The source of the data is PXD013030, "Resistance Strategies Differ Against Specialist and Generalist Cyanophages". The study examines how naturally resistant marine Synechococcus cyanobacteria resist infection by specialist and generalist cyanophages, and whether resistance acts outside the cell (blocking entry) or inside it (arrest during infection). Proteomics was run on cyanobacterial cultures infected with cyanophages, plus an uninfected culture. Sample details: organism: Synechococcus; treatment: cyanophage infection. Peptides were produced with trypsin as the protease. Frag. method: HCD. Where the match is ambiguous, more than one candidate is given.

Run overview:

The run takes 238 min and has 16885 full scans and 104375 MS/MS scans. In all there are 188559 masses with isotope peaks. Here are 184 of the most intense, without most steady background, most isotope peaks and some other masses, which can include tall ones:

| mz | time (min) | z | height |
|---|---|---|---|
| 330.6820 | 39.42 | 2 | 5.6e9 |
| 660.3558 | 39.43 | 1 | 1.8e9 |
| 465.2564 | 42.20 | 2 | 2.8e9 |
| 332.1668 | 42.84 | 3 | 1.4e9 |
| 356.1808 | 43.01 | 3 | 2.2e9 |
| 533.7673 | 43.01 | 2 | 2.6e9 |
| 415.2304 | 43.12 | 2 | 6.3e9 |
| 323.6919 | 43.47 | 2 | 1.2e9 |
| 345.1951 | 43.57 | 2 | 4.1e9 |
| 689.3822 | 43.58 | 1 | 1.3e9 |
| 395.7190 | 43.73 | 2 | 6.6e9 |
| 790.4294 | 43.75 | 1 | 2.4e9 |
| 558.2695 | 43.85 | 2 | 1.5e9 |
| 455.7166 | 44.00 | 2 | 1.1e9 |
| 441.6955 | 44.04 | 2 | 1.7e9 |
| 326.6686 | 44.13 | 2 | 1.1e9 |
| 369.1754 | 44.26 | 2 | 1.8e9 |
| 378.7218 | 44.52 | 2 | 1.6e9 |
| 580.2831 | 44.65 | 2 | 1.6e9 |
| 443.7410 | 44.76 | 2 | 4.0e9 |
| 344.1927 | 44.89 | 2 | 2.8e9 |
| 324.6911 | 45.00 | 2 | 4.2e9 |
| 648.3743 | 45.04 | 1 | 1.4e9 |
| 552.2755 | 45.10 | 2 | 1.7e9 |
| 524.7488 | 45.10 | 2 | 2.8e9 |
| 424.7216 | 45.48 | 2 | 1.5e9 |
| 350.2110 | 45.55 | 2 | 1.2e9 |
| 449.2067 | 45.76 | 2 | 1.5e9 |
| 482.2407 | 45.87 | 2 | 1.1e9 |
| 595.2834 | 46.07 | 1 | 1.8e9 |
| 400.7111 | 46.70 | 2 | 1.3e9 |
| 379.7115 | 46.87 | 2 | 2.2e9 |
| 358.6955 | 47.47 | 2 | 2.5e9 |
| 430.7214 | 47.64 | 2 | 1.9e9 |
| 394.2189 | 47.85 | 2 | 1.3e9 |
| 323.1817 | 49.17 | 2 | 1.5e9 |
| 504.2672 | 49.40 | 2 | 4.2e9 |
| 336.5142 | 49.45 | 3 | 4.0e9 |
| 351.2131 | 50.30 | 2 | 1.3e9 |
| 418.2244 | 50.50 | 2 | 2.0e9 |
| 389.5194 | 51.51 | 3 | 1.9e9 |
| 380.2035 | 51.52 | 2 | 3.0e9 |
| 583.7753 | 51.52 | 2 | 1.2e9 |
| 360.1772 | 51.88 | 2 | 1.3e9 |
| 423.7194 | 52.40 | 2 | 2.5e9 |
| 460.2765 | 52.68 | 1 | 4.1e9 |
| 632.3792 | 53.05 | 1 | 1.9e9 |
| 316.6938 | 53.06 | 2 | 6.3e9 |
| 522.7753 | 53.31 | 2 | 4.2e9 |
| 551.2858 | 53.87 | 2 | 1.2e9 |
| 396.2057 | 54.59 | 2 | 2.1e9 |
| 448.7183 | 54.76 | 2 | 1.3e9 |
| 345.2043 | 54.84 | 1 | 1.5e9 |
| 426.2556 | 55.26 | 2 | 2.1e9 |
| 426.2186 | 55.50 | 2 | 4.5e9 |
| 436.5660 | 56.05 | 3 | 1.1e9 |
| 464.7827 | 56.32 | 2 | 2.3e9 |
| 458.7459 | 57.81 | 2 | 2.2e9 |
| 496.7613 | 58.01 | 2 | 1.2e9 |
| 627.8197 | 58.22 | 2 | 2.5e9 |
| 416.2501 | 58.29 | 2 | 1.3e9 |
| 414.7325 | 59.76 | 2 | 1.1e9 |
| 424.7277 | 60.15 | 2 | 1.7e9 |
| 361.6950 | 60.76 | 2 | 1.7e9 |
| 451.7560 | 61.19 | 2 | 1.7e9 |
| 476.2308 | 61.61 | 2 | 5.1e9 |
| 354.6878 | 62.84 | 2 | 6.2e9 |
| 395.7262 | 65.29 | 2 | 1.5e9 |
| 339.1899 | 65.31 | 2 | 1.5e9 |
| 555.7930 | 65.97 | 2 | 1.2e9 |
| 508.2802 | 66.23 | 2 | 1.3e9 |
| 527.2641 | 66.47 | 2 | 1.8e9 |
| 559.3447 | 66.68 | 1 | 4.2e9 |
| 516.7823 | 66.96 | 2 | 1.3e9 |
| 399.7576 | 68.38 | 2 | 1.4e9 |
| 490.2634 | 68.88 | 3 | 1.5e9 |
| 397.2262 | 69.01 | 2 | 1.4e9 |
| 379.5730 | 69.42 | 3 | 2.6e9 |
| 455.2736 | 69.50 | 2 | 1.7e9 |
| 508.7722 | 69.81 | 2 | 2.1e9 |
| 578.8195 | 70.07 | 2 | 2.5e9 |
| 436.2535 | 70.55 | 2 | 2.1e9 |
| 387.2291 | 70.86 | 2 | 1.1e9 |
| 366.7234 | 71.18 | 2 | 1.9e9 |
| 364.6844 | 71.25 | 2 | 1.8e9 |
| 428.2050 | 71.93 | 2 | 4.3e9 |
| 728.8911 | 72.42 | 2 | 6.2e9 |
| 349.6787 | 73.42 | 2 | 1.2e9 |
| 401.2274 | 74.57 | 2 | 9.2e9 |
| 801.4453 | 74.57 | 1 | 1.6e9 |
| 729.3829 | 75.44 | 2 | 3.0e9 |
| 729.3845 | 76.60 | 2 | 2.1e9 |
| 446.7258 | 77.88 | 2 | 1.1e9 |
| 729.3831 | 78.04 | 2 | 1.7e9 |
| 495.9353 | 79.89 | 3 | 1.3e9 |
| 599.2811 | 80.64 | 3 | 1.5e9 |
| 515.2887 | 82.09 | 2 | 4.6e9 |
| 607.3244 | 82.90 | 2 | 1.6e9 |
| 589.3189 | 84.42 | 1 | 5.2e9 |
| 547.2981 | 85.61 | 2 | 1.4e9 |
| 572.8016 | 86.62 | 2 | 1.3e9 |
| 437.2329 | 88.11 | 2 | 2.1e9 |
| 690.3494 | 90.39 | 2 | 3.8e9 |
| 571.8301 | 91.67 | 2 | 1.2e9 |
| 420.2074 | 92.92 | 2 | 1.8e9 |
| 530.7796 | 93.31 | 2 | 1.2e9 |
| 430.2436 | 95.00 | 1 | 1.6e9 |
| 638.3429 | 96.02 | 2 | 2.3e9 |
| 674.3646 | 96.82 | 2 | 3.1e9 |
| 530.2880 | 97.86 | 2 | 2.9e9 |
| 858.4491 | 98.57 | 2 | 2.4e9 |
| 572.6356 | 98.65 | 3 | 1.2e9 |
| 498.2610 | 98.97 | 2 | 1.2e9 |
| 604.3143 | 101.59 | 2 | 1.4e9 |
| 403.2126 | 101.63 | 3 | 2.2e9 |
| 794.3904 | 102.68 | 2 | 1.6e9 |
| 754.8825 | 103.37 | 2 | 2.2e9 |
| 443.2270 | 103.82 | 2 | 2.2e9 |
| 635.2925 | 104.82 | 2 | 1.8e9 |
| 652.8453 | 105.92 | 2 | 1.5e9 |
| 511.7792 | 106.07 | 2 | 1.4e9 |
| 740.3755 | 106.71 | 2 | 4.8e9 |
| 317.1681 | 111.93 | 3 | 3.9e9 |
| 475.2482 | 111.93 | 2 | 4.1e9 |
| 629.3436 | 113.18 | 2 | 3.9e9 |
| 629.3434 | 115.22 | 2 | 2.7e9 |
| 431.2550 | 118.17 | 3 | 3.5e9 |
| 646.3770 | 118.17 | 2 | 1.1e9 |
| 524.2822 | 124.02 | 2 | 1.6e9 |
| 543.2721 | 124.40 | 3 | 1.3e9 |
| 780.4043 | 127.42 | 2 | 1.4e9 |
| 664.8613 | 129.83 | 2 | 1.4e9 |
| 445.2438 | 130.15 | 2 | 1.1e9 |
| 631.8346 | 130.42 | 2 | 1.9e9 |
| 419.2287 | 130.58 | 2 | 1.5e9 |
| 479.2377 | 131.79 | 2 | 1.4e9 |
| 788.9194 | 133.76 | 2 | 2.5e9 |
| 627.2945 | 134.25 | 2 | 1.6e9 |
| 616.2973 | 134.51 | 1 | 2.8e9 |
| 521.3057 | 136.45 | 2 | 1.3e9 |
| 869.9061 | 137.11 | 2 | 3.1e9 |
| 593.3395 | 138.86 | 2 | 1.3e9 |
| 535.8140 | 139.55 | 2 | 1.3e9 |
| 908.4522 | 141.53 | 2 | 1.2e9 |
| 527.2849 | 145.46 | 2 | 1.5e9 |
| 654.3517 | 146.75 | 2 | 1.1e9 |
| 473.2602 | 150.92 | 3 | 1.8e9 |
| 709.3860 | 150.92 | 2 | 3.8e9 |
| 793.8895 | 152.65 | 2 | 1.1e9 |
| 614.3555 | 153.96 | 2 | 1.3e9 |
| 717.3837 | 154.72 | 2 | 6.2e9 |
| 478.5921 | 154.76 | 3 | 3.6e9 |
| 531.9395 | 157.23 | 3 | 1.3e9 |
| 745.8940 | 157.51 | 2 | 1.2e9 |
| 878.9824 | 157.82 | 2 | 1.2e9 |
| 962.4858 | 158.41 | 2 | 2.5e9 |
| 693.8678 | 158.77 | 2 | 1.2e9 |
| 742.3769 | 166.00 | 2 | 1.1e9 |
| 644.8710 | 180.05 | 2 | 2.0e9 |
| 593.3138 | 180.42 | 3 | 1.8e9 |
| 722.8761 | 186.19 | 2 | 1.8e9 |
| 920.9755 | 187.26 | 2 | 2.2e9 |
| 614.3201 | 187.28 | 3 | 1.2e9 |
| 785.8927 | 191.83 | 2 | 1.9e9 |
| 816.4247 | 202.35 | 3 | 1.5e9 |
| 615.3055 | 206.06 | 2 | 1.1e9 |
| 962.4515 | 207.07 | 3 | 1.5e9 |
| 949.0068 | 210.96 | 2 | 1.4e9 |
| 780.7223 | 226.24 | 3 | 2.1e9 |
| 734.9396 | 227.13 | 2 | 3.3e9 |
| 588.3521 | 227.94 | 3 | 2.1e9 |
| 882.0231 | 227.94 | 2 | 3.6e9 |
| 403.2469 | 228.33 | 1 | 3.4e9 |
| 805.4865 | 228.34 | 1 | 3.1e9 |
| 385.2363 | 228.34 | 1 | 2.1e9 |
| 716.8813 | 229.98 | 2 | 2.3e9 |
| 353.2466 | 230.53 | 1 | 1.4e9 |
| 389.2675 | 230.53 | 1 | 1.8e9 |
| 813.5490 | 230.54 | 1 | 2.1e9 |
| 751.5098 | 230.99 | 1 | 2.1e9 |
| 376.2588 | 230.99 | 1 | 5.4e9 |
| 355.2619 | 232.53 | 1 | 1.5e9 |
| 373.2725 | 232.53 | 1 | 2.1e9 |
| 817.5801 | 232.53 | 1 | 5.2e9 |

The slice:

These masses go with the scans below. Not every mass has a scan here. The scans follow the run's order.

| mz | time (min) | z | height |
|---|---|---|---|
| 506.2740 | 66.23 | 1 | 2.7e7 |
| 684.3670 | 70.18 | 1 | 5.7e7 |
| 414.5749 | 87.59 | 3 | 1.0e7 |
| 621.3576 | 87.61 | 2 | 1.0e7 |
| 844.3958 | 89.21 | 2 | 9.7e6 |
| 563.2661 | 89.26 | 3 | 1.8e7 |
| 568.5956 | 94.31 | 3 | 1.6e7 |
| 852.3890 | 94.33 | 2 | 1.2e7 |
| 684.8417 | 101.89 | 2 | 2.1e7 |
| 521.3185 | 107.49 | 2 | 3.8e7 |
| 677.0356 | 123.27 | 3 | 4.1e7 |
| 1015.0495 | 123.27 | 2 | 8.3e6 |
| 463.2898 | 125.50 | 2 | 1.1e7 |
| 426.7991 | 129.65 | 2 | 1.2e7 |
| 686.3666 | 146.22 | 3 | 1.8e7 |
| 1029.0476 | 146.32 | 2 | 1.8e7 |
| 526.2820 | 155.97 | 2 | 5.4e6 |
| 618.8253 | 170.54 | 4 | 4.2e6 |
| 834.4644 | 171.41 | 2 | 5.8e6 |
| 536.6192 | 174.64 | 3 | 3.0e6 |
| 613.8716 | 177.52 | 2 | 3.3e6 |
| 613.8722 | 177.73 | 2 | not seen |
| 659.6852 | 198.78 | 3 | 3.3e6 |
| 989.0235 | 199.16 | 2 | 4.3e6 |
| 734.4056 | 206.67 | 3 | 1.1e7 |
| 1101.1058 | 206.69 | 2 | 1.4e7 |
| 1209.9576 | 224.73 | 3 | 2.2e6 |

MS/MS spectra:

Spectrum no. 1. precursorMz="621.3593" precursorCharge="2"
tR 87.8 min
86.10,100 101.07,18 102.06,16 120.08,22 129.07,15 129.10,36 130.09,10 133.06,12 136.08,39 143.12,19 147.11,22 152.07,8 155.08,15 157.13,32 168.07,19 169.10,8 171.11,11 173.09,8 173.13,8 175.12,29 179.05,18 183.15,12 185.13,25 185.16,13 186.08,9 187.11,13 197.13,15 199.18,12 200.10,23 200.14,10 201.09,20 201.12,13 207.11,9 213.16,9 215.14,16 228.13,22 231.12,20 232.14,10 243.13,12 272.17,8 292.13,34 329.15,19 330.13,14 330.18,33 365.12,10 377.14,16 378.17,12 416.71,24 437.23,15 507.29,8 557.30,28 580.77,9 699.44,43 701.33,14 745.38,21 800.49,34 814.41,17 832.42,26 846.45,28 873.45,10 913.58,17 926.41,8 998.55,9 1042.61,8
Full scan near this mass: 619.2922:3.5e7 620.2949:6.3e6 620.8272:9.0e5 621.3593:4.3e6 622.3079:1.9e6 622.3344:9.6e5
Ions assigned: 86.10 [Imm-L/I] | 101.07 [a2] | 102.06 [Imm-E] | 129.07 [b2] | 129.10 [y1-H2O] | 130.09 [y1-NH3] | 147.11 [y1] | 200.10 [b3] | 329.15 [b4] | 699.44 [y6] | 800.49 [y7] | 1042.61 [y9]
ID: GAAELTPVKLDK - firm

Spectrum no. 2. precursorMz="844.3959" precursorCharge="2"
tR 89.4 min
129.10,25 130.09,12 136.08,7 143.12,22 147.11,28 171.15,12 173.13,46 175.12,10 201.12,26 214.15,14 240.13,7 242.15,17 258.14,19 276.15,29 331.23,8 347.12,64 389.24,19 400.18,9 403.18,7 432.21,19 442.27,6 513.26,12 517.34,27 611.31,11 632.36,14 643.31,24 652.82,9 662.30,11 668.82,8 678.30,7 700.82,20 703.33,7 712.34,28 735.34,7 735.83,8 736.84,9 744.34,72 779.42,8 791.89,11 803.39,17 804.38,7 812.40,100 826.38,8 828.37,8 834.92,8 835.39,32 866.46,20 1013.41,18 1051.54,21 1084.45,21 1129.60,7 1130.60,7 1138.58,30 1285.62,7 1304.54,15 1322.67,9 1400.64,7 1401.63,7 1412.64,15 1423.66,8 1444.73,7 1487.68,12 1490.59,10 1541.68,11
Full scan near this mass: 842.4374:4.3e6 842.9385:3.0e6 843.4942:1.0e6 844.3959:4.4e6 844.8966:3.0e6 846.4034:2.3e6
Ions assigned: 129.10 [y1-H2O] | 130.09 [y1-NH3] | 147.11 [y1] | 173.13 [a2] | 201.12 [b2] | 258.14 [y2-H2O] | 276.15 [y2] | 389.24 [y3] | 403.18 [b4] | 517.34 [y4] | 611.31 [y11-CH4SO 2+] | 632.36 [y5] | 643.31 [y11 2+] | 668.82 [y12-CH4SO 2+] | 700.82 [y12 2+] | 712.34 [y13-CH4SO 2+] | 735.34 [y13-H2O 2+] | 735.83 [y13-NH3 2+] | 744.34 [y13 2+] | 779.42 [y6] | 812.40 [parent-CH4SO 2+] | 835.39 [parent-H2O 2+] | 866.46 [y7] | 1051.54 [y9] | 1138.58 [y10] | 1285.62 [y11] | 1400.64 [y12] | 1412.64 [b13] | 1423.66 [y13-CH4SO] | 1487.68 [y13] | 1541.68 [b14]
ID: SLSDM(ox)SGQSFDKIEK - firm

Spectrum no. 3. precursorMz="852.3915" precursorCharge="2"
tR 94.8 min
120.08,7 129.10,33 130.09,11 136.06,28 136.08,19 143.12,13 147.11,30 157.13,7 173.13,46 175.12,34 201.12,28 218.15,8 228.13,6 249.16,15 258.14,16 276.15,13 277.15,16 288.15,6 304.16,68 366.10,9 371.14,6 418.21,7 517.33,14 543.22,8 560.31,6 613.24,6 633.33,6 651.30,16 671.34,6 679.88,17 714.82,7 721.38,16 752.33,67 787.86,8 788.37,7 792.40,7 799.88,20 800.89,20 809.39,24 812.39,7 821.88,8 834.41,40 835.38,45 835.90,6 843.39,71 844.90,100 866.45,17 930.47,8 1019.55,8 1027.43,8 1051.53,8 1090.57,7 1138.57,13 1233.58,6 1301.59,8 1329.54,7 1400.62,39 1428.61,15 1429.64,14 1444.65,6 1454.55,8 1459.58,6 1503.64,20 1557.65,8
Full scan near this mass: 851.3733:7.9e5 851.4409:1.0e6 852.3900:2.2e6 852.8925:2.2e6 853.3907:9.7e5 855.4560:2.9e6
Relative to scan 2, this peptide measures about 15.99 Da heavier. The peaks in common include scan 2's b2, y1, y2, y4, y7, y9 and y10. Shifted by that mass, divided by the ion's charge: that scan's b13 to 1428.61, b14 to 1557.65, y11 to 1301.59, y11 2+ to 651.30, y13 to 1503.64.
Ions assigned: 120.08 [Imm-F] | 129.10 [y1-H2O] | 130.09 [y1-NH3] | 147.11 [y1] | 173.13 [a2] | 201.12 [b2] | 258.14 [y2-H2O] | 276.15 [y2] | 288.15 [b3] | 366.10 [int(SDM(diox))] | 517.33 [y4] | 651.30 [y11 2+] | 714.82 [b13 2+] | 752.33 [y13 2+] | 799.88 [y14-H2O 2+] | 843.39 [parent-H2O 2+] | 866.45 [y7] | 1051.53 [y9] | 1138.57 [y10] | 1301.59 [y11] | 1400.62 [a13] | 1428.61 [b13] | 1503.64 [y13] | 1557.65 [b14]
ID: SLSDM(diox)SGQSFDKIEK - good

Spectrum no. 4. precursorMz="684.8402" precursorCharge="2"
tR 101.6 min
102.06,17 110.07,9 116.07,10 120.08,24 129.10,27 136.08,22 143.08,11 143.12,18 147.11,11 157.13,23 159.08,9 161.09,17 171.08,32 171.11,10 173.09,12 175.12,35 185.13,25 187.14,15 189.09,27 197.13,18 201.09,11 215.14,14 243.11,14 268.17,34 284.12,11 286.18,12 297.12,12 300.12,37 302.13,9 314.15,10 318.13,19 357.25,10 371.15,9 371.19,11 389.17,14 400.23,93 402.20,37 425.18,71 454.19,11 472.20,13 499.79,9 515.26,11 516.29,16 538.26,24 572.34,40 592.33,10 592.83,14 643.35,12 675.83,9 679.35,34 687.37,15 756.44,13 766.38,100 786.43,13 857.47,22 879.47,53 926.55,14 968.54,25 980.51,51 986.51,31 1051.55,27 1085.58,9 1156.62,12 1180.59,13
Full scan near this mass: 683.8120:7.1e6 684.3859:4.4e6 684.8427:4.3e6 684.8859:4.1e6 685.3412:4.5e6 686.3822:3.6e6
Ions assigned: 102.06 [Imm-E] | 136.08 [Imm-Y] | 161.09 [a2] | 171.08 [b2-H2O] | 175.12 [y1] | 189.09 [b2] | 268.17 [int(ATL-H2O)] | 284.12 [int(TEA-H2O)] | 286.18 [int(ATL)] | 300.12 [b3-H2O] | 302.13 [int(TEA)] | 318.13 [b3] | 371.15 [b4-H2O] | 389.17 [b4] | 516.29 [y4] | 679.35 [y5] | 766.38 [y6] | 879.47 [y7] | 980.51 [y8] | 1051.55 [y9] | 1180.59 [y10]
ID: STEATLSYNNLR - firm
Likely also present: ALADAGLLKDPQR, charge 2, m/z 684.38; its peaks: 185.13 [b2] | 371.19 [b4] | 400.23 [y3] | 515.26 [y4] | 643.35 [y5] | 756.44 [y6] | 926.55 [y8] | 968.54 [b10]

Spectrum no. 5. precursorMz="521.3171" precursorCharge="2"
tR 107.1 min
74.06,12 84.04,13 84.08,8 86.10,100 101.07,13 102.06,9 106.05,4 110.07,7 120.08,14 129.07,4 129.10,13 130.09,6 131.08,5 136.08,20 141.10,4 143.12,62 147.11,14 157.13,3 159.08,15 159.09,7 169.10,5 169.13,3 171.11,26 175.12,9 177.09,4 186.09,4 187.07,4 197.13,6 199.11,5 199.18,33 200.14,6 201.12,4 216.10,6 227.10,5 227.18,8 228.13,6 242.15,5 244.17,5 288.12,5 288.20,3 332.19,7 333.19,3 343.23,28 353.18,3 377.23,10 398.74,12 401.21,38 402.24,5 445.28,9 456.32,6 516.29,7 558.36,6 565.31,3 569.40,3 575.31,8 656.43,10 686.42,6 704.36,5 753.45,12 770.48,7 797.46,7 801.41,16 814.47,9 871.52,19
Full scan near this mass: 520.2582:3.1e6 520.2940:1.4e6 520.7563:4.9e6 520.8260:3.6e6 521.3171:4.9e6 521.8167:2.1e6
Ions assigned: none
ID: unknown

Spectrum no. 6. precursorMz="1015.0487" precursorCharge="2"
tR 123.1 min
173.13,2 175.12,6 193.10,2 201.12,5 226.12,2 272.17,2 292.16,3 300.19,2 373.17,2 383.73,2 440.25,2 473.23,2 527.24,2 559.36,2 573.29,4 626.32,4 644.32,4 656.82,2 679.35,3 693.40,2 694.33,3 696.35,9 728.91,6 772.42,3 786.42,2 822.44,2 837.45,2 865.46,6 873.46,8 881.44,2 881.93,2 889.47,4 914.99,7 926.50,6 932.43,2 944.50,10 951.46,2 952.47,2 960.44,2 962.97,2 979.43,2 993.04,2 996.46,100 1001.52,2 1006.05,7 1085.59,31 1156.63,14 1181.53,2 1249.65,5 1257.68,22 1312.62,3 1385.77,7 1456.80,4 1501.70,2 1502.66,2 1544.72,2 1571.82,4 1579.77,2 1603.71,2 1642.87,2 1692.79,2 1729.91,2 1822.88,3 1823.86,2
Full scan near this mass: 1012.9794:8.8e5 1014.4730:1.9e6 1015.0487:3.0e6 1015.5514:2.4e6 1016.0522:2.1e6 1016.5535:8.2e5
Ions assigned: 173.13 [a2] | 175.12 [y1] | 201.12 [b2] | 300.19 [b3] | 373.17 [int(VSAD)] | 440.25 [b5-H2O] | 527.24 [int(PVGGSE)] | 559.36 [y5] | 573.29 [b6] | 626.32 [b7-H2O] | 644.32 [b7] | 693.40 [y14 2+] | 728.91 [y15 2+] | 772.42 [b8] | 786.42 [y16 2+] | 865.46 [y18 2+] | 873.46 [b9] | 889.47 [y9] | 914.99 [y19 2+] | 926.50 [b10-H2O] | 944.50 [b10] | 1006.05 [parent-H2O 2+] | 1085.59 [y11] | 1156.63 [y12] | 1257.68 [y13] | 1385.77 [y14] | 1456.80 [y15] | 1571.82 [y16] | 1642.87 [y17] | 1729.91 [y18]
ID: TVVSADAKTAPVGGSELASLR - firm

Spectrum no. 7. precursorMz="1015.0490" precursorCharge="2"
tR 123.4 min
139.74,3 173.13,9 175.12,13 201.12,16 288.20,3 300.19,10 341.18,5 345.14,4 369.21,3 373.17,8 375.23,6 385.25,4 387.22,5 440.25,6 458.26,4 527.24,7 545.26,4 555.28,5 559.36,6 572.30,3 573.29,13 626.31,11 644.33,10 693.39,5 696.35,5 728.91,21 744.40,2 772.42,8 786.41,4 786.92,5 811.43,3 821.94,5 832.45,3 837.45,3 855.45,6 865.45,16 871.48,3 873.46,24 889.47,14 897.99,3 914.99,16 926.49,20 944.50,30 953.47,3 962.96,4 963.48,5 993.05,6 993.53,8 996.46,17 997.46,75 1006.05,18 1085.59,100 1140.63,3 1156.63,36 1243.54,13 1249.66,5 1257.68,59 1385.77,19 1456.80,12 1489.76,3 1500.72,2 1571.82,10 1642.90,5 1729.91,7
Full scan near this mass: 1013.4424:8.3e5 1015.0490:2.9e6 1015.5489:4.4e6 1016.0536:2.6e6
Same precursor as scan 6 and at about the same time. Shared peaks include that scan's y14, y14 2+, y15, y15 2+, y16, y18, y18 2+ and y19 2+.
Ions assigned: 173.13 [a2] | 175.12 [y1] | 201.12 [b2] | 288.20 [y2] | 300.19 [b3] | 345.14 [int(SADA)] | 369.21 [b4-H2O] | 373.17 [int(VSAD)] | 375.23 [y3] | 387.22 [b4] | 440.25 [b5-H2O] | 458.26 [b5] | 527.24 [int(PVGGSE)] | 555.28 [b6-H2O] | 559.36 [y5] | 573.29 [b6] | 626.31 [b7-H2O] | 644.33 [b7] | 693.39 [y14 2+] | 728.91 [y15 2+] | 772.42 [b8] | 821.94 [y17 2+] | 832.45 [y8] | 855.45 [b9-H2O] | 865.45 [y18 2+] | 873.46 [b9] | 889.47 [y9] | 914.99 [y19 2+] | 926.49 [b10-H2O] | 944.50 [b10] | 1006.05 [parent-H2O 2+] | 1085.59 [y11] | 1140.63 [b12] | 1156.63 [y12] | 1257.68 [y13] | 1385.77 [y14] | 1456.80 [y15] | 1571.82 [y16] | 1729.91 [y18]
ID: TVVSADAKTAPVGGSELASLR - firm

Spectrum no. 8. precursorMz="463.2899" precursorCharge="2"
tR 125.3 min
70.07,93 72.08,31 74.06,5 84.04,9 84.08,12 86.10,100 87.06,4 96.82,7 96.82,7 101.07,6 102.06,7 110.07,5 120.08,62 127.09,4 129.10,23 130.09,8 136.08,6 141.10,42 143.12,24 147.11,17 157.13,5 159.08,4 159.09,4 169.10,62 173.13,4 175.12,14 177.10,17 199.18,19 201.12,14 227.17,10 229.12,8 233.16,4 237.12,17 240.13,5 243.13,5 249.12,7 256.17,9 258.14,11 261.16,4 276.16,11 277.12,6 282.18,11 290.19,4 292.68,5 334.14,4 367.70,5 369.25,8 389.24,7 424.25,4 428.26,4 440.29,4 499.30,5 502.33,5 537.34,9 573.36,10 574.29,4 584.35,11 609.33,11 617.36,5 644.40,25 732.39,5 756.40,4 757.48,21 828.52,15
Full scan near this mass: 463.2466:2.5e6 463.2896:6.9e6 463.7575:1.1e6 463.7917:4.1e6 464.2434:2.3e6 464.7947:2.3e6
Ions assigned: 70.07 [Imm-P] | 84.04 [Imm-E-H2O] | 84.08 [Imm-K-NH3] | 86.10 [Imm-L/I] | 102.06 [Imm-E] | 129.10 [y1-H2O] | 130.09 [y1-NH3] | 141.10 [a2] | 147.11 [y1] | 169.10 [b2] | 199.18 [int(LI-CO)] | 227.17 [int(LI)] | 243.13 [int(IE)] | 256.17 [int(AIA)] | 258.14 [y2-H2O] | 276.16 [y2] | 282.18 [b3] | 369.25 [int(IAAL)] | 389.24 [y3] | 424.25 [b5] | 502.33 [y4] | 537.34 [b6] | 573.36 [y5] | 644.40 [y6] | 757.48 [y7] | 828.52 [y8]
ID: PAIAALIEK - firm

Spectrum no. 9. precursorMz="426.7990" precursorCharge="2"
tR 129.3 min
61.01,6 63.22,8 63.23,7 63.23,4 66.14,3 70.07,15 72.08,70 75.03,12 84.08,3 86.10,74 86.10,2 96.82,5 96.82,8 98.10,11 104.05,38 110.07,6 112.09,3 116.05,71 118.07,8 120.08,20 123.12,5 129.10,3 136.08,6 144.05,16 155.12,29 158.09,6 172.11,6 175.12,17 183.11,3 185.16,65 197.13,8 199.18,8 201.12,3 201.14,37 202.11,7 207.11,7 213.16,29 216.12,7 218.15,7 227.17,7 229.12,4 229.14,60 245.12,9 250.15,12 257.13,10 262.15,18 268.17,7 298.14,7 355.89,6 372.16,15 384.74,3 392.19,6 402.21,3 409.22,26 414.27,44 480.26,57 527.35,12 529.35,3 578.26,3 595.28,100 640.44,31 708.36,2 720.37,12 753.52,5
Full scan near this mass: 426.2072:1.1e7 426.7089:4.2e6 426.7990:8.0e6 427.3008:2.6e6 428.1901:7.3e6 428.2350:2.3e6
Ions assigned: 70.07 [Imm-P] | 72.08 [Imm-V] | 84.08 [Imm-K-NH3] | 86.10 [Imm-L/I] | 129.10 [y1-H2O] | 185.16 [a2] | 201.12 [y2-NH3] | 213.16 [b2] | 218.15 [y2] | 268.17 [int(PVA)] | 414.27 [y4] | 527.35 [y5] | 640.44 [y6] | 753.52 [y7]
ID: VLLLPVAK - fair

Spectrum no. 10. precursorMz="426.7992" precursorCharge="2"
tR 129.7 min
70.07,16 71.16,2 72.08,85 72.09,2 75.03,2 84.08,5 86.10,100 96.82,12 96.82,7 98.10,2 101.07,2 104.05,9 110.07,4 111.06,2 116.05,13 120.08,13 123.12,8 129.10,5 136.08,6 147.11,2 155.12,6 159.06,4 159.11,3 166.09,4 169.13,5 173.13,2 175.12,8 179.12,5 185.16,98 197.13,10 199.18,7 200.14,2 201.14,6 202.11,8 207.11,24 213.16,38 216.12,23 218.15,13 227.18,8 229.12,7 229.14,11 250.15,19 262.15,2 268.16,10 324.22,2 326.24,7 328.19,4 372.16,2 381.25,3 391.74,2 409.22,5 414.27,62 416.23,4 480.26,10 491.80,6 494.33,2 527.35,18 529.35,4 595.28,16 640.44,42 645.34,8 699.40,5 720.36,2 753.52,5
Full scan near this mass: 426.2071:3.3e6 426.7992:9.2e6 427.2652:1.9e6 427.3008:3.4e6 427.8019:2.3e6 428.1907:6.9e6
Ions assigned: 70.07 [Imm-P] | 72.08 [Imm-V] | 84.08 [Imm-K-NH3] | 86.10 [Imm-L/I] | 129.10 [y1-H2O] | 147.11 [y1] | 169.13 [int(PV-CO)] | 185.16 [a2] | 197.13 [int(PV)] | 199.18 [int(LL-CO)] | 200.14 [y2-H2O] | 213.16 [b2] | 218.15 [y2] | 227.18 [int(LL)] | 268.16 [int(PVA)] | 326.24 [b3] | 381.25 [int(LPVA)] | 414.27 [y4] | 527.35 [y5] | 640.44 [y6] | 753.52 [y7]
ID: VLLLPVAK - firm

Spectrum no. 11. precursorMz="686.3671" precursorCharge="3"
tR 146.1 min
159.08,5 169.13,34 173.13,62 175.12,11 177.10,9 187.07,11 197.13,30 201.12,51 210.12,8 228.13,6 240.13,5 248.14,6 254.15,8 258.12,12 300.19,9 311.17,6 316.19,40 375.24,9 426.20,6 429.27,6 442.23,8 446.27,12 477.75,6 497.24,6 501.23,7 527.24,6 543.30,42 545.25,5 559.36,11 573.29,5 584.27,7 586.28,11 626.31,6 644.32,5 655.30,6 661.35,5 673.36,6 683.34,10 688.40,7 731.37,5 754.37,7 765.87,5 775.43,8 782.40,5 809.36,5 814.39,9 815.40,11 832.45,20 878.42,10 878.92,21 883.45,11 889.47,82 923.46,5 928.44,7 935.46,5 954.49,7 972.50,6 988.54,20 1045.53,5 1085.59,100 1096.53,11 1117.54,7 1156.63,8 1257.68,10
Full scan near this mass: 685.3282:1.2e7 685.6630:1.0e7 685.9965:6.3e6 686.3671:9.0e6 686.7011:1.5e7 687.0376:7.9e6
Against scan 7, the neutral mass is about 28.00 Da heavier. The peaks in common include that scan's y1, y3, y5, y8, y9, y11, y12 and y13. Shifted by that mass: that scan's b10 to 972.50.
Ions assigned: 159.08 [int(SA)] | 169.13 [int(PV-CO)] | 173.13 [a2] | 175.12 [y1] | 187.07 [int(AD)] | 197.13 [int(PV)] | 201.12 [b2] | 228.13 [int(AK(fo))] | 254.15 [int(PVG)] | 300.19 [b3] | 311.17 [int(PVGG)] | 375.24 [y3] | 442.23 [b9-H2O 2+] | 446.27 [y4] | 477.75 [b10-H2O 2+] | 527.24 [int(PVGGSE)] | 543.30 [y11 2+] | 559.36 [y5] | 573.29 [b6] | 626.31 [b7-H2O] | 644.32 [b7] | 688.40 [y6] | 775.43 [y7] | 782.40 [b8-H2O] | 832.45 [y8] | 883.45 [b9-H2O] | 889.47 [y9] | 954.49 [b10-H2O] | 972.50 [b10] | 988.54 [y10] | 1085.59 [y11] | 1156.63 [y12] | 1257.68 [y13]
ID: TVVSADAK(fo)TAPVGGSELASLR - good

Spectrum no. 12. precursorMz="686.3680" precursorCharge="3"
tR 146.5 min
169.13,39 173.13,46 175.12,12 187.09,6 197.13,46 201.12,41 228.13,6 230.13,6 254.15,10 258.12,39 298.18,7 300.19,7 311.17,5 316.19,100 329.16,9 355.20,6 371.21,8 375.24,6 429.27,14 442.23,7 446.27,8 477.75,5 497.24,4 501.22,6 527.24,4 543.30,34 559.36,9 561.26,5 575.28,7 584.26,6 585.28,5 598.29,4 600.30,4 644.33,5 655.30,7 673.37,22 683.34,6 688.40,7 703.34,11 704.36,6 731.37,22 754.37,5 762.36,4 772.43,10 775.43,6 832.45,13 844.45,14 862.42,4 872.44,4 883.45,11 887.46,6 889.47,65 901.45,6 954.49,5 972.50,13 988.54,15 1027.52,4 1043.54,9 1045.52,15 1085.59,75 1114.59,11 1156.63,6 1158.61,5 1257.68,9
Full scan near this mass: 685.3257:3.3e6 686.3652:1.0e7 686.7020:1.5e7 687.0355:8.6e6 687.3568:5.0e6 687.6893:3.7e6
Same precursor as scan 11 and at about the same time. Recurring here: scan 11's y7, y8, y9, y10, y11, y11 2+, y12 and y13.
Ions assigned: 169.13 [int(PV-CO)] | 173.13 [a2] | 175.12 [y1] | 197.13 [int(PV)] | 201.12 [b2] | 228.13 [int(AK(fo))] | 254.15 [int(PVG)] | 300.19 [b3] | 311.17 [int(PVGG)] | 375.24 [y3] | 442.23 [b9-H2O 2+] | 446.27 [y4] | 477.75 [b10-H2O 2+] | 527.24 [int(PVGGSE)] | 543.30 [y11 2+] | 559.36 [y5] | 644.33 [b7] | 688.40 [y6] | 775.43 [y7] | 832.45 [y8] | 872.44 [y9-NH3] | 883.45 [b9-H2O] | 889.47 [y9] | 954.49 [b10-H2O] | 972.50 [b10] | 988.54 [y10] | 1085.59 [y11] | 1156.63 [y12] | 1257.68 [y13]
ID: TVVSADAK(fo)TAPVGGSELASLR - fair / TVVSADAKT(fo)APVGGSELASLR - speculative / TVVS(fo)ADAKTAPVGGSELASLR - speculative

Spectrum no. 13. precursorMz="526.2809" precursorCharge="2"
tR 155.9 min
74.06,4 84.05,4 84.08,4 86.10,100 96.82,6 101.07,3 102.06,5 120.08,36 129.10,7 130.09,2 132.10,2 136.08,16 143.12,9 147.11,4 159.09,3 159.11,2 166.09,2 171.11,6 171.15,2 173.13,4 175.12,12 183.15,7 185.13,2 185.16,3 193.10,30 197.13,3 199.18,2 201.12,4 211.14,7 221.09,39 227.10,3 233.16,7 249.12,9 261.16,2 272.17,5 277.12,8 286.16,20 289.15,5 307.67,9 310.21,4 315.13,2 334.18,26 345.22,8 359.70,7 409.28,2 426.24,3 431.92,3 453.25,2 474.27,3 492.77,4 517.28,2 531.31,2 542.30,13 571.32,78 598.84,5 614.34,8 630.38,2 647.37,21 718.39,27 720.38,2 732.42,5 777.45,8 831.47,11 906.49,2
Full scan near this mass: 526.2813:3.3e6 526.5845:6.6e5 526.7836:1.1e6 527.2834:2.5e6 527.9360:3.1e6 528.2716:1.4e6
Ions assigned: 84.05 [Imm-E-H2O] | 86.10 [Imm-L/I] | 102.06 [Imm-E] | 120.08 [Imm-F] | 136.08 [Imm-Y] | 143.12 [int(IG-CO)] | 171.11 [int(IG)] | 175.12 [y1] | 193.10 [a2] | 221.09 [b2] | 227.10 [int(PE)] | 233.16 [int(LF-CO)] | 261.16 [int(LF)] | 286.16 [y5 2+] | 334.18 [b3] | 345.22 [y3] | 359.70 [y6 2+] | 474.27 [y4] | 517.28 [parent-H2O 2+] | 571.32 [y5] | 718.39 [y6] | 831.47 [y7]
ID: GYLFPEIGR - firm

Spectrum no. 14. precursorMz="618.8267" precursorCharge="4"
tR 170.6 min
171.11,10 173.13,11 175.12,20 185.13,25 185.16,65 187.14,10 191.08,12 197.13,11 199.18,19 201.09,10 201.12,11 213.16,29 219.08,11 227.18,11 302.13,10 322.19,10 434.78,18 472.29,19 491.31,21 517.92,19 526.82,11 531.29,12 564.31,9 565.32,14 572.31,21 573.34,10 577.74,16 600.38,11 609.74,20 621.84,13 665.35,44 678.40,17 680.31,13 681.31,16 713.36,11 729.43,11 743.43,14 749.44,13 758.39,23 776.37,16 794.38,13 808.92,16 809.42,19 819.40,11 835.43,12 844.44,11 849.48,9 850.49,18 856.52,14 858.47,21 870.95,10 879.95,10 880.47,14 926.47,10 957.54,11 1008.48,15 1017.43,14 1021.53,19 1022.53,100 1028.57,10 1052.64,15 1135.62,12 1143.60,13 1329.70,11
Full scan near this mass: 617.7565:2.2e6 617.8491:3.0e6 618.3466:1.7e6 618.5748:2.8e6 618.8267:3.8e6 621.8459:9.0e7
Ions assigned: 175.12 [y1] | 185.13 [b2] | 302.13 [int(AET)] | 472.29 [y4] | 572.31 [y10 2+] | 600.38 [y5] | 621.84 [y11 2+] | 665.35 [y12 2+] | 729.43 [y6] | 758.39 [y13 2+] | 808.92 [y14 2+] | 809.42 [y14 2+ isotope] | 835.43 [y15-H2O 2+] | 844.44 [y15 2+] | 858.47 [y7] | 870.95 [y16-H2O 2+] | 879.95 [y16 2+] | 957.54 [y8] | 1028.57 [y9] | 1143.60 [y10] | 1329.70 [y12]
ID: ALAETVQAATWSVDAVEEKPTVR selected as M+1 - firm

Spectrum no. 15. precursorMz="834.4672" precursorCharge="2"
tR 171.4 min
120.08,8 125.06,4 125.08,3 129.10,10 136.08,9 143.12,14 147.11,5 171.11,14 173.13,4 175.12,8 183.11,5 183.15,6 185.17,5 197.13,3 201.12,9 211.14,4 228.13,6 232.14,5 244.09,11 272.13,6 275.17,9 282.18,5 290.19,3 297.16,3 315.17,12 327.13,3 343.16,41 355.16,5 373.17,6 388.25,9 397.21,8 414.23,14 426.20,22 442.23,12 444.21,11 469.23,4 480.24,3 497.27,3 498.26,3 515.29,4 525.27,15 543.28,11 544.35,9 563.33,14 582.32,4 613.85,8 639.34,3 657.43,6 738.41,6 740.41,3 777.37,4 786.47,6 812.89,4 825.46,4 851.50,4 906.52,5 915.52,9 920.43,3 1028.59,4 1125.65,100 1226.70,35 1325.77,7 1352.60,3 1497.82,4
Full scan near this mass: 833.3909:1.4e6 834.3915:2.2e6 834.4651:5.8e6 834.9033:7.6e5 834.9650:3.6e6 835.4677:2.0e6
Ions assigned: 143.12 [a2] | 147.11 [y1] | 171.11 [b2] | 183.15 [int(PI-CO)] | 201.12 [y2-NH3] | 211.14 [int(PI)] | 228.13 [b3] | 244.09 [int(AGD)] | 275.17 [y3] | 315.17 [a4] | 343.16 [b4] | 373.17 [int(GDVT)] | 388.25 [y4] | 414.23 [a5] | 442.23 [b5] | 469.23 [int(PIEE)] | 515.29 [a6] | 525.27 [b6-H2O] | 543.28 [b6] | 544.35 [y6] | 563.33 [y11 2+] | 582.32 [int(PIEEI)] | 613.85 [y12 2+] | 639.34 [int(PIEEIG)] | 657.43 [y7] | 740.41 [y15-H2O 2+] | 786.47 [y8] | 825.46 [parent-H2O 2+] | 915.52 [y9] | 1125.65 [y11] | 1226.70 [y12] | 1325.77 [y13] | 1497.82 [y15]
ID: VAGDVTPIEEIGVIGAK - firm

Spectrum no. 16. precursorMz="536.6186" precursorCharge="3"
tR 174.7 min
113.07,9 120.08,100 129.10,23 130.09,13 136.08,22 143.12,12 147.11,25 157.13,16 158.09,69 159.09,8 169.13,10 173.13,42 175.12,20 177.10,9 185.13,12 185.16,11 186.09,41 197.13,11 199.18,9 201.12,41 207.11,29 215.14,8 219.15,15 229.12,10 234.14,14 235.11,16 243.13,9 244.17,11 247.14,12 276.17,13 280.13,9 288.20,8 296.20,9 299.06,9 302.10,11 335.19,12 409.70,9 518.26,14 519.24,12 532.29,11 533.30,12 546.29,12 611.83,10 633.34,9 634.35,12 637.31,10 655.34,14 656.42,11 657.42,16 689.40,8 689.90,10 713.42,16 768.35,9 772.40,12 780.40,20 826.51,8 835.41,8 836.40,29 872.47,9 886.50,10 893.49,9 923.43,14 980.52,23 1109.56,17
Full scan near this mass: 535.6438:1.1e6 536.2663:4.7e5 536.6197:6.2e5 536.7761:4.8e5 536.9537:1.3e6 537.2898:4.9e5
Ions assigned: 120.08 [Imm-F] | 129.10 [y1-H2O] | 130.09 [y1-NH3] | 136.08 [Imm-Y] | 147.11 [y1] | 158.09 [a2] | 186.09 [b2] | 611.83 [y10 2+] | 655.34 [y11 2+] | 780.40 [y6] | 893.49 [y7] | 980.52 [y8] | 1109.56 [y9]
ID: (cam)-GALSLESLSFHYVK - fair

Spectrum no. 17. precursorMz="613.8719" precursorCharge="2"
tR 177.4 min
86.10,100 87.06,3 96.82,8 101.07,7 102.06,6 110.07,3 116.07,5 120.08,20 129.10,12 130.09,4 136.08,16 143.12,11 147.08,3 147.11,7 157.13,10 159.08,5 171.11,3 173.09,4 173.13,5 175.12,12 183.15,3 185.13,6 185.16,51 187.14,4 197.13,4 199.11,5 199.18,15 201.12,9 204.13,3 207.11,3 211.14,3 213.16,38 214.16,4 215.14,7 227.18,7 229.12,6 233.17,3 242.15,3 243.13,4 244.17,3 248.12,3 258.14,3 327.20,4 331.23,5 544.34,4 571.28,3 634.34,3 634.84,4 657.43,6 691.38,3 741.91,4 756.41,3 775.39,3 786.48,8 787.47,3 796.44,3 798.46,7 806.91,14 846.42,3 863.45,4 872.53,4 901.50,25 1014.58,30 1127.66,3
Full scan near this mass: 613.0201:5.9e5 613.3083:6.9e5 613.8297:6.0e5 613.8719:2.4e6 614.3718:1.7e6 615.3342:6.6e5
Ions assigned: 86.10 [Imm-L/I] | 87.06 [Imm-N] | 102.06 [Imm-E] | 129.10 [y1-H2O] | 130.09 [y1-NH3] | 143.12 [int(VA-CO)] | 147.11 [y1] | 157.13 [int(AL-CO)] | 171.11 [int(VA)] | 185.13 [int(AL)] | 185.16 [a2] | 199.18 [int(LL-CO)] | 201.12 [int(LD-CO)] | 213.16 [b2] | 215.14 [int(EL-CO)] | 227.18 [int(LL)] | 229.12 [int(LD)] | 243.13 [int(EL)] | 327.20 [int(LNV)] | 331.23 [y3] | 544.34 [y5] | 657.43 [y6] | 786.48 [y7] | 901.50 [y8] | 1014.58 [y9] | 1127.66 [y10]
ID: VLLDELNVALK - firm

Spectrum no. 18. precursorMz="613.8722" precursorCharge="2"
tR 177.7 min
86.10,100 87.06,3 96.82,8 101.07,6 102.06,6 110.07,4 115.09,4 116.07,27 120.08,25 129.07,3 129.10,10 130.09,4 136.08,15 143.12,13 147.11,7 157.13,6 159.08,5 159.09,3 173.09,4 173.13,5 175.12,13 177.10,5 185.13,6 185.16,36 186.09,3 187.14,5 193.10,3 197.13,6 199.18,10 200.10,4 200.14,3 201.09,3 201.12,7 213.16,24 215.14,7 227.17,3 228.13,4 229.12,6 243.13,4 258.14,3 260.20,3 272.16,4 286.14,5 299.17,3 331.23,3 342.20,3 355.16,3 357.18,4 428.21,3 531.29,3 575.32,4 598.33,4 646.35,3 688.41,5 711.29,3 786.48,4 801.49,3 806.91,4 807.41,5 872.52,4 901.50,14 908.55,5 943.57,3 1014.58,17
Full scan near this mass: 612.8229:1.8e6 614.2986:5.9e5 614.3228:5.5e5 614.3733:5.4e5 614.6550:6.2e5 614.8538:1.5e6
The same precursor as scan 17 and at about the same time. Shared peaks include scan 17's b2, y1, y3, y8 and y9.
Ions assigned: 86.10 [Imm-L/I] | 87.06 [Imm-N] | 102.06 [Imm-E] | 129.10 [y1-H2O] | 130.09 [y1-NH3] | 147.11 [y1] | 157.13 [int(AL-CO)] | 185.13 [int(AL)] | 185.16 [a2] | 199.18 [int(LL-CO)] | 200.14 [int(LN-CO)] | 201.12 [int(LD-CO)] | 213.16 [b2] | 215.14 [int(EL-CO)] | 227.17 [int(LL)] | 228.13 [int(LN)] | 229.12 [int(LD)] | 243.13 [int(EL)] | 260.20 [y2] | 331.23 [y3] | 342.20 [int(LLD)] | 357.18 [int(ELN)] | 901.50 [y8] | 1014.58 [y9]
ID: VLLDELNVALK - firm

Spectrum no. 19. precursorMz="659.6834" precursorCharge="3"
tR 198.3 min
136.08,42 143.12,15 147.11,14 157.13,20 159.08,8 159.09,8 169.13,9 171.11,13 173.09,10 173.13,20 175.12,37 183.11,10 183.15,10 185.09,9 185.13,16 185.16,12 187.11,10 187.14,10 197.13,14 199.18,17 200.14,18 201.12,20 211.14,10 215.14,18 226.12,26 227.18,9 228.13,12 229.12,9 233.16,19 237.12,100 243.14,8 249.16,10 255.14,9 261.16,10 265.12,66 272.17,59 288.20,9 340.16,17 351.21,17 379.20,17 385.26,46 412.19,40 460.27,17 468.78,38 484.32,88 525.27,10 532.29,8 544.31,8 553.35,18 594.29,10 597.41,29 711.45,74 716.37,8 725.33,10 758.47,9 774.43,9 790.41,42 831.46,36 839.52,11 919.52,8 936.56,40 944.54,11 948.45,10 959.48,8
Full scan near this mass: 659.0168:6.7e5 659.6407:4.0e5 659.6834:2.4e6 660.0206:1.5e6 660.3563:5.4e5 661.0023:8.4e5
Ions assigned: 136.08 [Imm-Y] | 173.13 [int(LS-CO)] | 175.12 [y1] | 183.11 [int(LS-H2O)] | 183.15 [int(LP-CO)] | 200.14 [int(NI-CO)] | 201.12 [int(LS)] | 211.14 [int(LP)] | 226.12 [int(PQ)] | 228.13 [int(NI)] | 233.16 [int(FL-CO)] | 237.12 [a2] | 255.14 [y2-NH3] | 261.16 [int(FL)] | 265.12 [b2] | 272.17 [y2] | 340.16 [int(NPQ)] | 385.26 [y3] | 412.19 [b3] | 460.27 [y8-NH3 2+] | 468.78 [y8 2+] | 484.32 [y4] | 525.27 [b4] | 594.29 [b5-H2O] | 597.41 [y5] | 711.45 [y6] | 774.43 [y14-H2O 2+] | 936.56 [y8]
ID: TYFLSLSDNPQNIVLPR - firm

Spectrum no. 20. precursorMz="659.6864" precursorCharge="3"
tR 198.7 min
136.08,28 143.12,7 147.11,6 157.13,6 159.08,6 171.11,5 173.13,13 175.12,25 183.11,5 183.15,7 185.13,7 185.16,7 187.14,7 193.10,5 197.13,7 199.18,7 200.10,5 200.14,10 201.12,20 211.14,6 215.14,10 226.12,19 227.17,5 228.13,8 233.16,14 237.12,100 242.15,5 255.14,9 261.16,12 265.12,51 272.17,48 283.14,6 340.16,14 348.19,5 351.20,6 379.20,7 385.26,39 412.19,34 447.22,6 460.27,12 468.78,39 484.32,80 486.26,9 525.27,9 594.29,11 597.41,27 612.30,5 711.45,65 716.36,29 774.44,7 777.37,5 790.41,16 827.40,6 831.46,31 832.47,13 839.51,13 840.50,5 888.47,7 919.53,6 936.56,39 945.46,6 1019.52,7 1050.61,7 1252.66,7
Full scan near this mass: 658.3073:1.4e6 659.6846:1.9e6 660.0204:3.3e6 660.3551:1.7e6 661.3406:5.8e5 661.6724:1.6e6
Same precursor as scan 19 and at about the same time. Shared peaks include scan 19's y1, y2, y3, y4, y5, y6, y8 and y8 2+.
Ions assigned: 136.08 [Imm-Y] | 173.13 [int(LS-CO)] | 175.12 [y1] | 183.11 [int(LS-H2O)] | 183.15 [int(LP-CO)] | 200.14 [int(NI-CO)] | 201.12 [int(LS)] | 211.14 [int(LP)] | 226.12 [int(PQ)] | 228.13 [int(NI)] | 233.16 [int(FL-CO)] | 237.12 [a2] | 255.14 [y2-NH3] | 261.16 [int(FL)] | 265.12 [b2] | 272.17 [y2] | 340.16 [int(NPQ)] | 348.19 [int(FLS)] | 385.26 [y3] | 412.19 [b3] | 460.27 [y8-NH3 2+] | 468.78 [y8 2+] | 484.32 [y4] | 525.27 [b4] | 594.29 [b5-H2O] | 597.41 [y5] | 612.30 [b5] | 711.45 [y6] | 839.51 [y7] | 919.53 [y8-NH3] | 936.56 [y8] | 1050.61 [y9] | 1252.66 [y11]
ID: TYFLSLSDNPQNIVLPR - firm

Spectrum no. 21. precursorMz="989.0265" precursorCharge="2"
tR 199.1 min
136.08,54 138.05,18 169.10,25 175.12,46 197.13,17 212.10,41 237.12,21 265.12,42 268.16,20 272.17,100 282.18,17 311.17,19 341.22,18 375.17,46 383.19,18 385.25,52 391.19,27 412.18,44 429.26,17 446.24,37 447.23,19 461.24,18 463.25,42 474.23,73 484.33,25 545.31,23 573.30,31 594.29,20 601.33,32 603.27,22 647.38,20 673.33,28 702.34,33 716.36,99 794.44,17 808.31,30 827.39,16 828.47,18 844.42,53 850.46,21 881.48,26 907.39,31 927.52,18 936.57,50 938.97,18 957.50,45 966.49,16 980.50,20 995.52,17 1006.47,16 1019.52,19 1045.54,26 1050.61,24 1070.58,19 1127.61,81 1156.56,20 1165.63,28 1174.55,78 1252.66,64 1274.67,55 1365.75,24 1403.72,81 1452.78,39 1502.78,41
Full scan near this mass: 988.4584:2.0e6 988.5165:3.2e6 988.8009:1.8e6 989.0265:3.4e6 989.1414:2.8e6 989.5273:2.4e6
The same neutral mass as scan 20, in a different charge state and at about the same time. The peaks in common include that scan's b2, b3, y1, y2, y3, y4, y9 and y11.
Ions assigned: 136.08 [Imm-Y] | 175.12 [y1] | 237.12 [a2] | 265.12 [b2] | 272.17 [y2] | 385.25 [y3] | 412.18 [b3] | 484.33 [y4] | 594.29 [b5-H2O] | 1050.61 [y9] | 1165.63 [y10] | 1252.66 [y11] | 1365.75 [y12] | 1452.78 [y13]
ID: TYFLSLSDNPQNIVLPR - firm

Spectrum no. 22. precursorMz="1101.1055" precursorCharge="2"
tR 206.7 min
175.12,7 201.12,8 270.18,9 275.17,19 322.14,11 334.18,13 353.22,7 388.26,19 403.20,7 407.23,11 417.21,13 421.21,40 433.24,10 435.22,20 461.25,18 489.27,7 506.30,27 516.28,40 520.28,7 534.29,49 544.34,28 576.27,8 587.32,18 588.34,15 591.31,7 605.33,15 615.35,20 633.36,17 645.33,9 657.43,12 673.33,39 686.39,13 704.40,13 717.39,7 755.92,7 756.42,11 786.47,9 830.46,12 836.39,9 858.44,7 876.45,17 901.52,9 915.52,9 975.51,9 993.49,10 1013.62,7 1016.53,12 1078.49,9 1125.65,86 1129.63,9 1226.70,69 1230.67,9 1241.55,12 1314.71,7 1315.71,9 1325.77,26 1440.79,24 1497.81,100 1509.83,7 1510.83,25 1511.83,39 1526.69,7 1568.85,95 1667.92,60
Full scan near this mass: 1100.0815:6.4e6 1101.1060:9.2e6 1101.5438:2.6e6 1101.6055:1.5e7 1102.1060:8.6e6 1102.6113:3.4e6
Against scan 15, this peptide measures about 533.28 Da heavier. The peaks in common include scan 15's y4, y6, y7, y8, y11, y12, y13 and y15. Moved by the same mass: scan 15's b2 to 704.40 (b7 here), b4 to 876.45 (b9 here), b5 to 975.51 (b10 here).
Ions assigned: 201.12 [b2] | 270.18 [int(GIV)] | 275.17 [y3] | 322.14 [int(TYG)] | 334.18 [int(YGI)] | 388.26 [y4] | 403.20 [b4-H2O] | 421.21 [b4] | 433.24 [int(YGIV)] | 435.22 [int(TYGI)] | 506.30 [a5] | 516.28 [b5-H2O] | 534.29 [b5] | 544.34 [y6] | 615.35 [b6-H2O] | 633.36 [b6] | 657.43 [y7] | 686.39 [b7-H2O] | 704.40 [b7] | 786.47 [y8] | 858.44 [b9-H2O] | 876.45 [b9] | 975.51 [b10] | 1125.65 [y11] | 1226.70 [y12] | 1325.77 [y13] | 1440.79 [y14] | 1497.81 [y15] | 1568.85 [y16] | 1667.92 [y17]
ID: VTYGIVAGDVTPIEEIGVIGAK - firm

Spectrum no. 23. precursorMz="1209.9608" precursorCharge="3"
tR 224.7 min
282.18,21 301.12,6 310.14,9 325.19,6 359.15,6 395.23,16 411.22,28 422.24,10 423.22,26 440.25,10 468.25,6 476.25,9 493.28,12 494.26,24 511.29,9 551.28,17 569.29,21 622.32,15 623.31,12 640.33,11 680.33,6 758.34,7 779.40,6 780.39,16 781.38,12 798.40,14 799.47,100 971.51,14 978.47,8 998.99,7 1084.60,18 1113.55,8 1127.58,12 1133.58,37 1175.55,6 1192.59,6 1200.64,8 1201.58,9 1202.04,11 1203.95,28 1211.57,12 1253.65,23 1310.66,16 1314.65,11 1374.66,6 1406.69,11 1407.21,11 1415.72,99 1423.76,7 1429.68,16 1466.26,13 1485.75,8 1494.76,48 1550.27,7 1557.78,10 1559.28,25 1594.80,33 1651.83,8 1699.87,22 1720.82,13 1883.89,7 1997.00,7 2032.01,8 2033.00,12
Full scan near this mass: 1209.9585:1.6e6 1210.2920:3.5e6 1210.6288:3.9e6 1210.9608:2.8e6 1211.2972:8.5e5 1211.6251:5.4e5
Ions assigned: 282.18 [int(PIA)] | 310.14 [b3-NH3] | 325.19 [int(PIN)] | 359.15 [int(KDD)] | 411.22 [int(PIAE)] | 422.24 [b4-H2O] | 423.22 [b4-NH3] | 440.25 [b4] | 468.25 [int(PIAEG)] | 476.25 [y4] | 493.28 [b5-H2O] | 494.26 [b5-NH3] | 511.29 [b5] | 569.29 [int(PIAEGT)] | 622.32 [b6-H2O] | 623.31 [b6-NH3] | 640.33 [b6] | 680.33 [b7-NH3] | 780.39 [b8-H2O] | 781.38 [b8-NH3] | 798.40 [b8] | 799.47 [y7] | 971.51 [y9] | 998.99 [y17 2+] | 1084.60 [y10] | 1133.58 [y31 3+] | 1203.95 [parent-H2O 3+] | 1253.65 [y22 2+] | 1310.66 [y23 2+] | 1314.65 [y12] | 1406.69 [b26-NH3 2+] | 1407.21 [y25-NH3 2+] | 1415.72 [y25 2+] | 1429.68 [y13] | 1466.26 [y26 2+] | 1485.75 [y27-H2O 2+] | 1494.76 [y27 2+] | 1550.27 [y28-H2O 2+] | 1557.78 [y14] | 1559.28 [y28 2+] | 1594.80 [y29 2+] | 1699.87 [y31 2+] | 1720.82 [y15] | 1883.89 [y16] | 1997.00 [y17]
ID: QTPIAEGTPINPALLDLYYKDDDLGDPLLTEAR - good

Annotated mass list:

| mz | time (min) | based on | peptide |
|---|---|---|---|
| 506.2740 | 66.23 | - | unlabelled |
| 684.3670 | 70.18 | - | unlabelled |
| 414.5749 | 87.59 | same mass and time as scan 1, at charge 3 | GAAELTPVKLDK |
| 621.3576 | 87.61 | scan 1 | GAAELTPVKLDK |
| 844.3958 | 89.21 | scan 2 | SLSDM(ox)SGQSFDKIEK |
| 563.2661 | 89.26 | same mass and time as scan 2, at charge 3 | SLSDM(ox)SGQSFDKIEK |
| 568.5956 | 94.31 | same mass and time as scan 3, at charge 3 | SLSDM(diox)SGQSFDKIEK |
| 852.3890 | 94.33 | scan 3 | SLSDM(diox)SGQSFDKIEK |
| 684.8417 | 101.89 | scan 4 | STEATLSYNNLR |
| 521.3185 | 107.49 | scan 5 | unlabelled |
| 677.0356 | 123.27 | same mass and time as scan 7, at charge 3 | TVVSADAKTAPVGGSELASLR |
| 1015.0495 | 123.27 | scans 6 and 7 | TVVSADAKTAPVGGSELASLR |
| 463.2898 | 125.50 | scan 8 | PAIAALIEK |
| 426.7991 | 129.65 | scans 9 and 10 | VLLLPVAK |
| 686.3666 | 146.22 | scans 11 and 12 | TVVSADAK(fo)TAPVGGSELASLR |
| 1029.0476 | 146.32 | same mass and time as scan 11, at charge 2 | TVVSADAK(fo)TAPVGGSELASLR |
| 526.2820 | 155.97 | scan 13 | GYLFPEIGR |
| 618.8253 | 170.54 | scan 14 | ALAETVQAATWSVDAVEEKPTVR selected as M+1 |
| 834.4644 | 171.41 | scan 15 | VAGDVTPIEEIGVIGAK |
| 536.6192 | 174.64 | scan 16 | (cam)-GALSLESLSFHYVK (uncertain) |
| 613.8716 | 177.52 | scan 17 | VLLDELNVALK |
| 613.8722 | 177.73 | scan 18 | VLLDELNVALK |
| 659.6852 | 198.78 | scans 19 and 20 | TYFLSLSDNPQNIVLPR |
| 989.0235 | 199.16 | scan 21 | TYFLSLSDNPQNIVLPR |
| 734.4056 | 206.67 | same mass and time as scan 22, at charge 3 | VTYGIVAGDVTPIEEIGVIGAK |
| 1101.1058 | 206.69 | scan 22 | VTYGIVAGDVTPIEEIGVIGAK |
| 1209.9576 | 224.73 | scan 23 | QTPIAEGTPINPALLDLYYKDDDLGDPLLTEAR |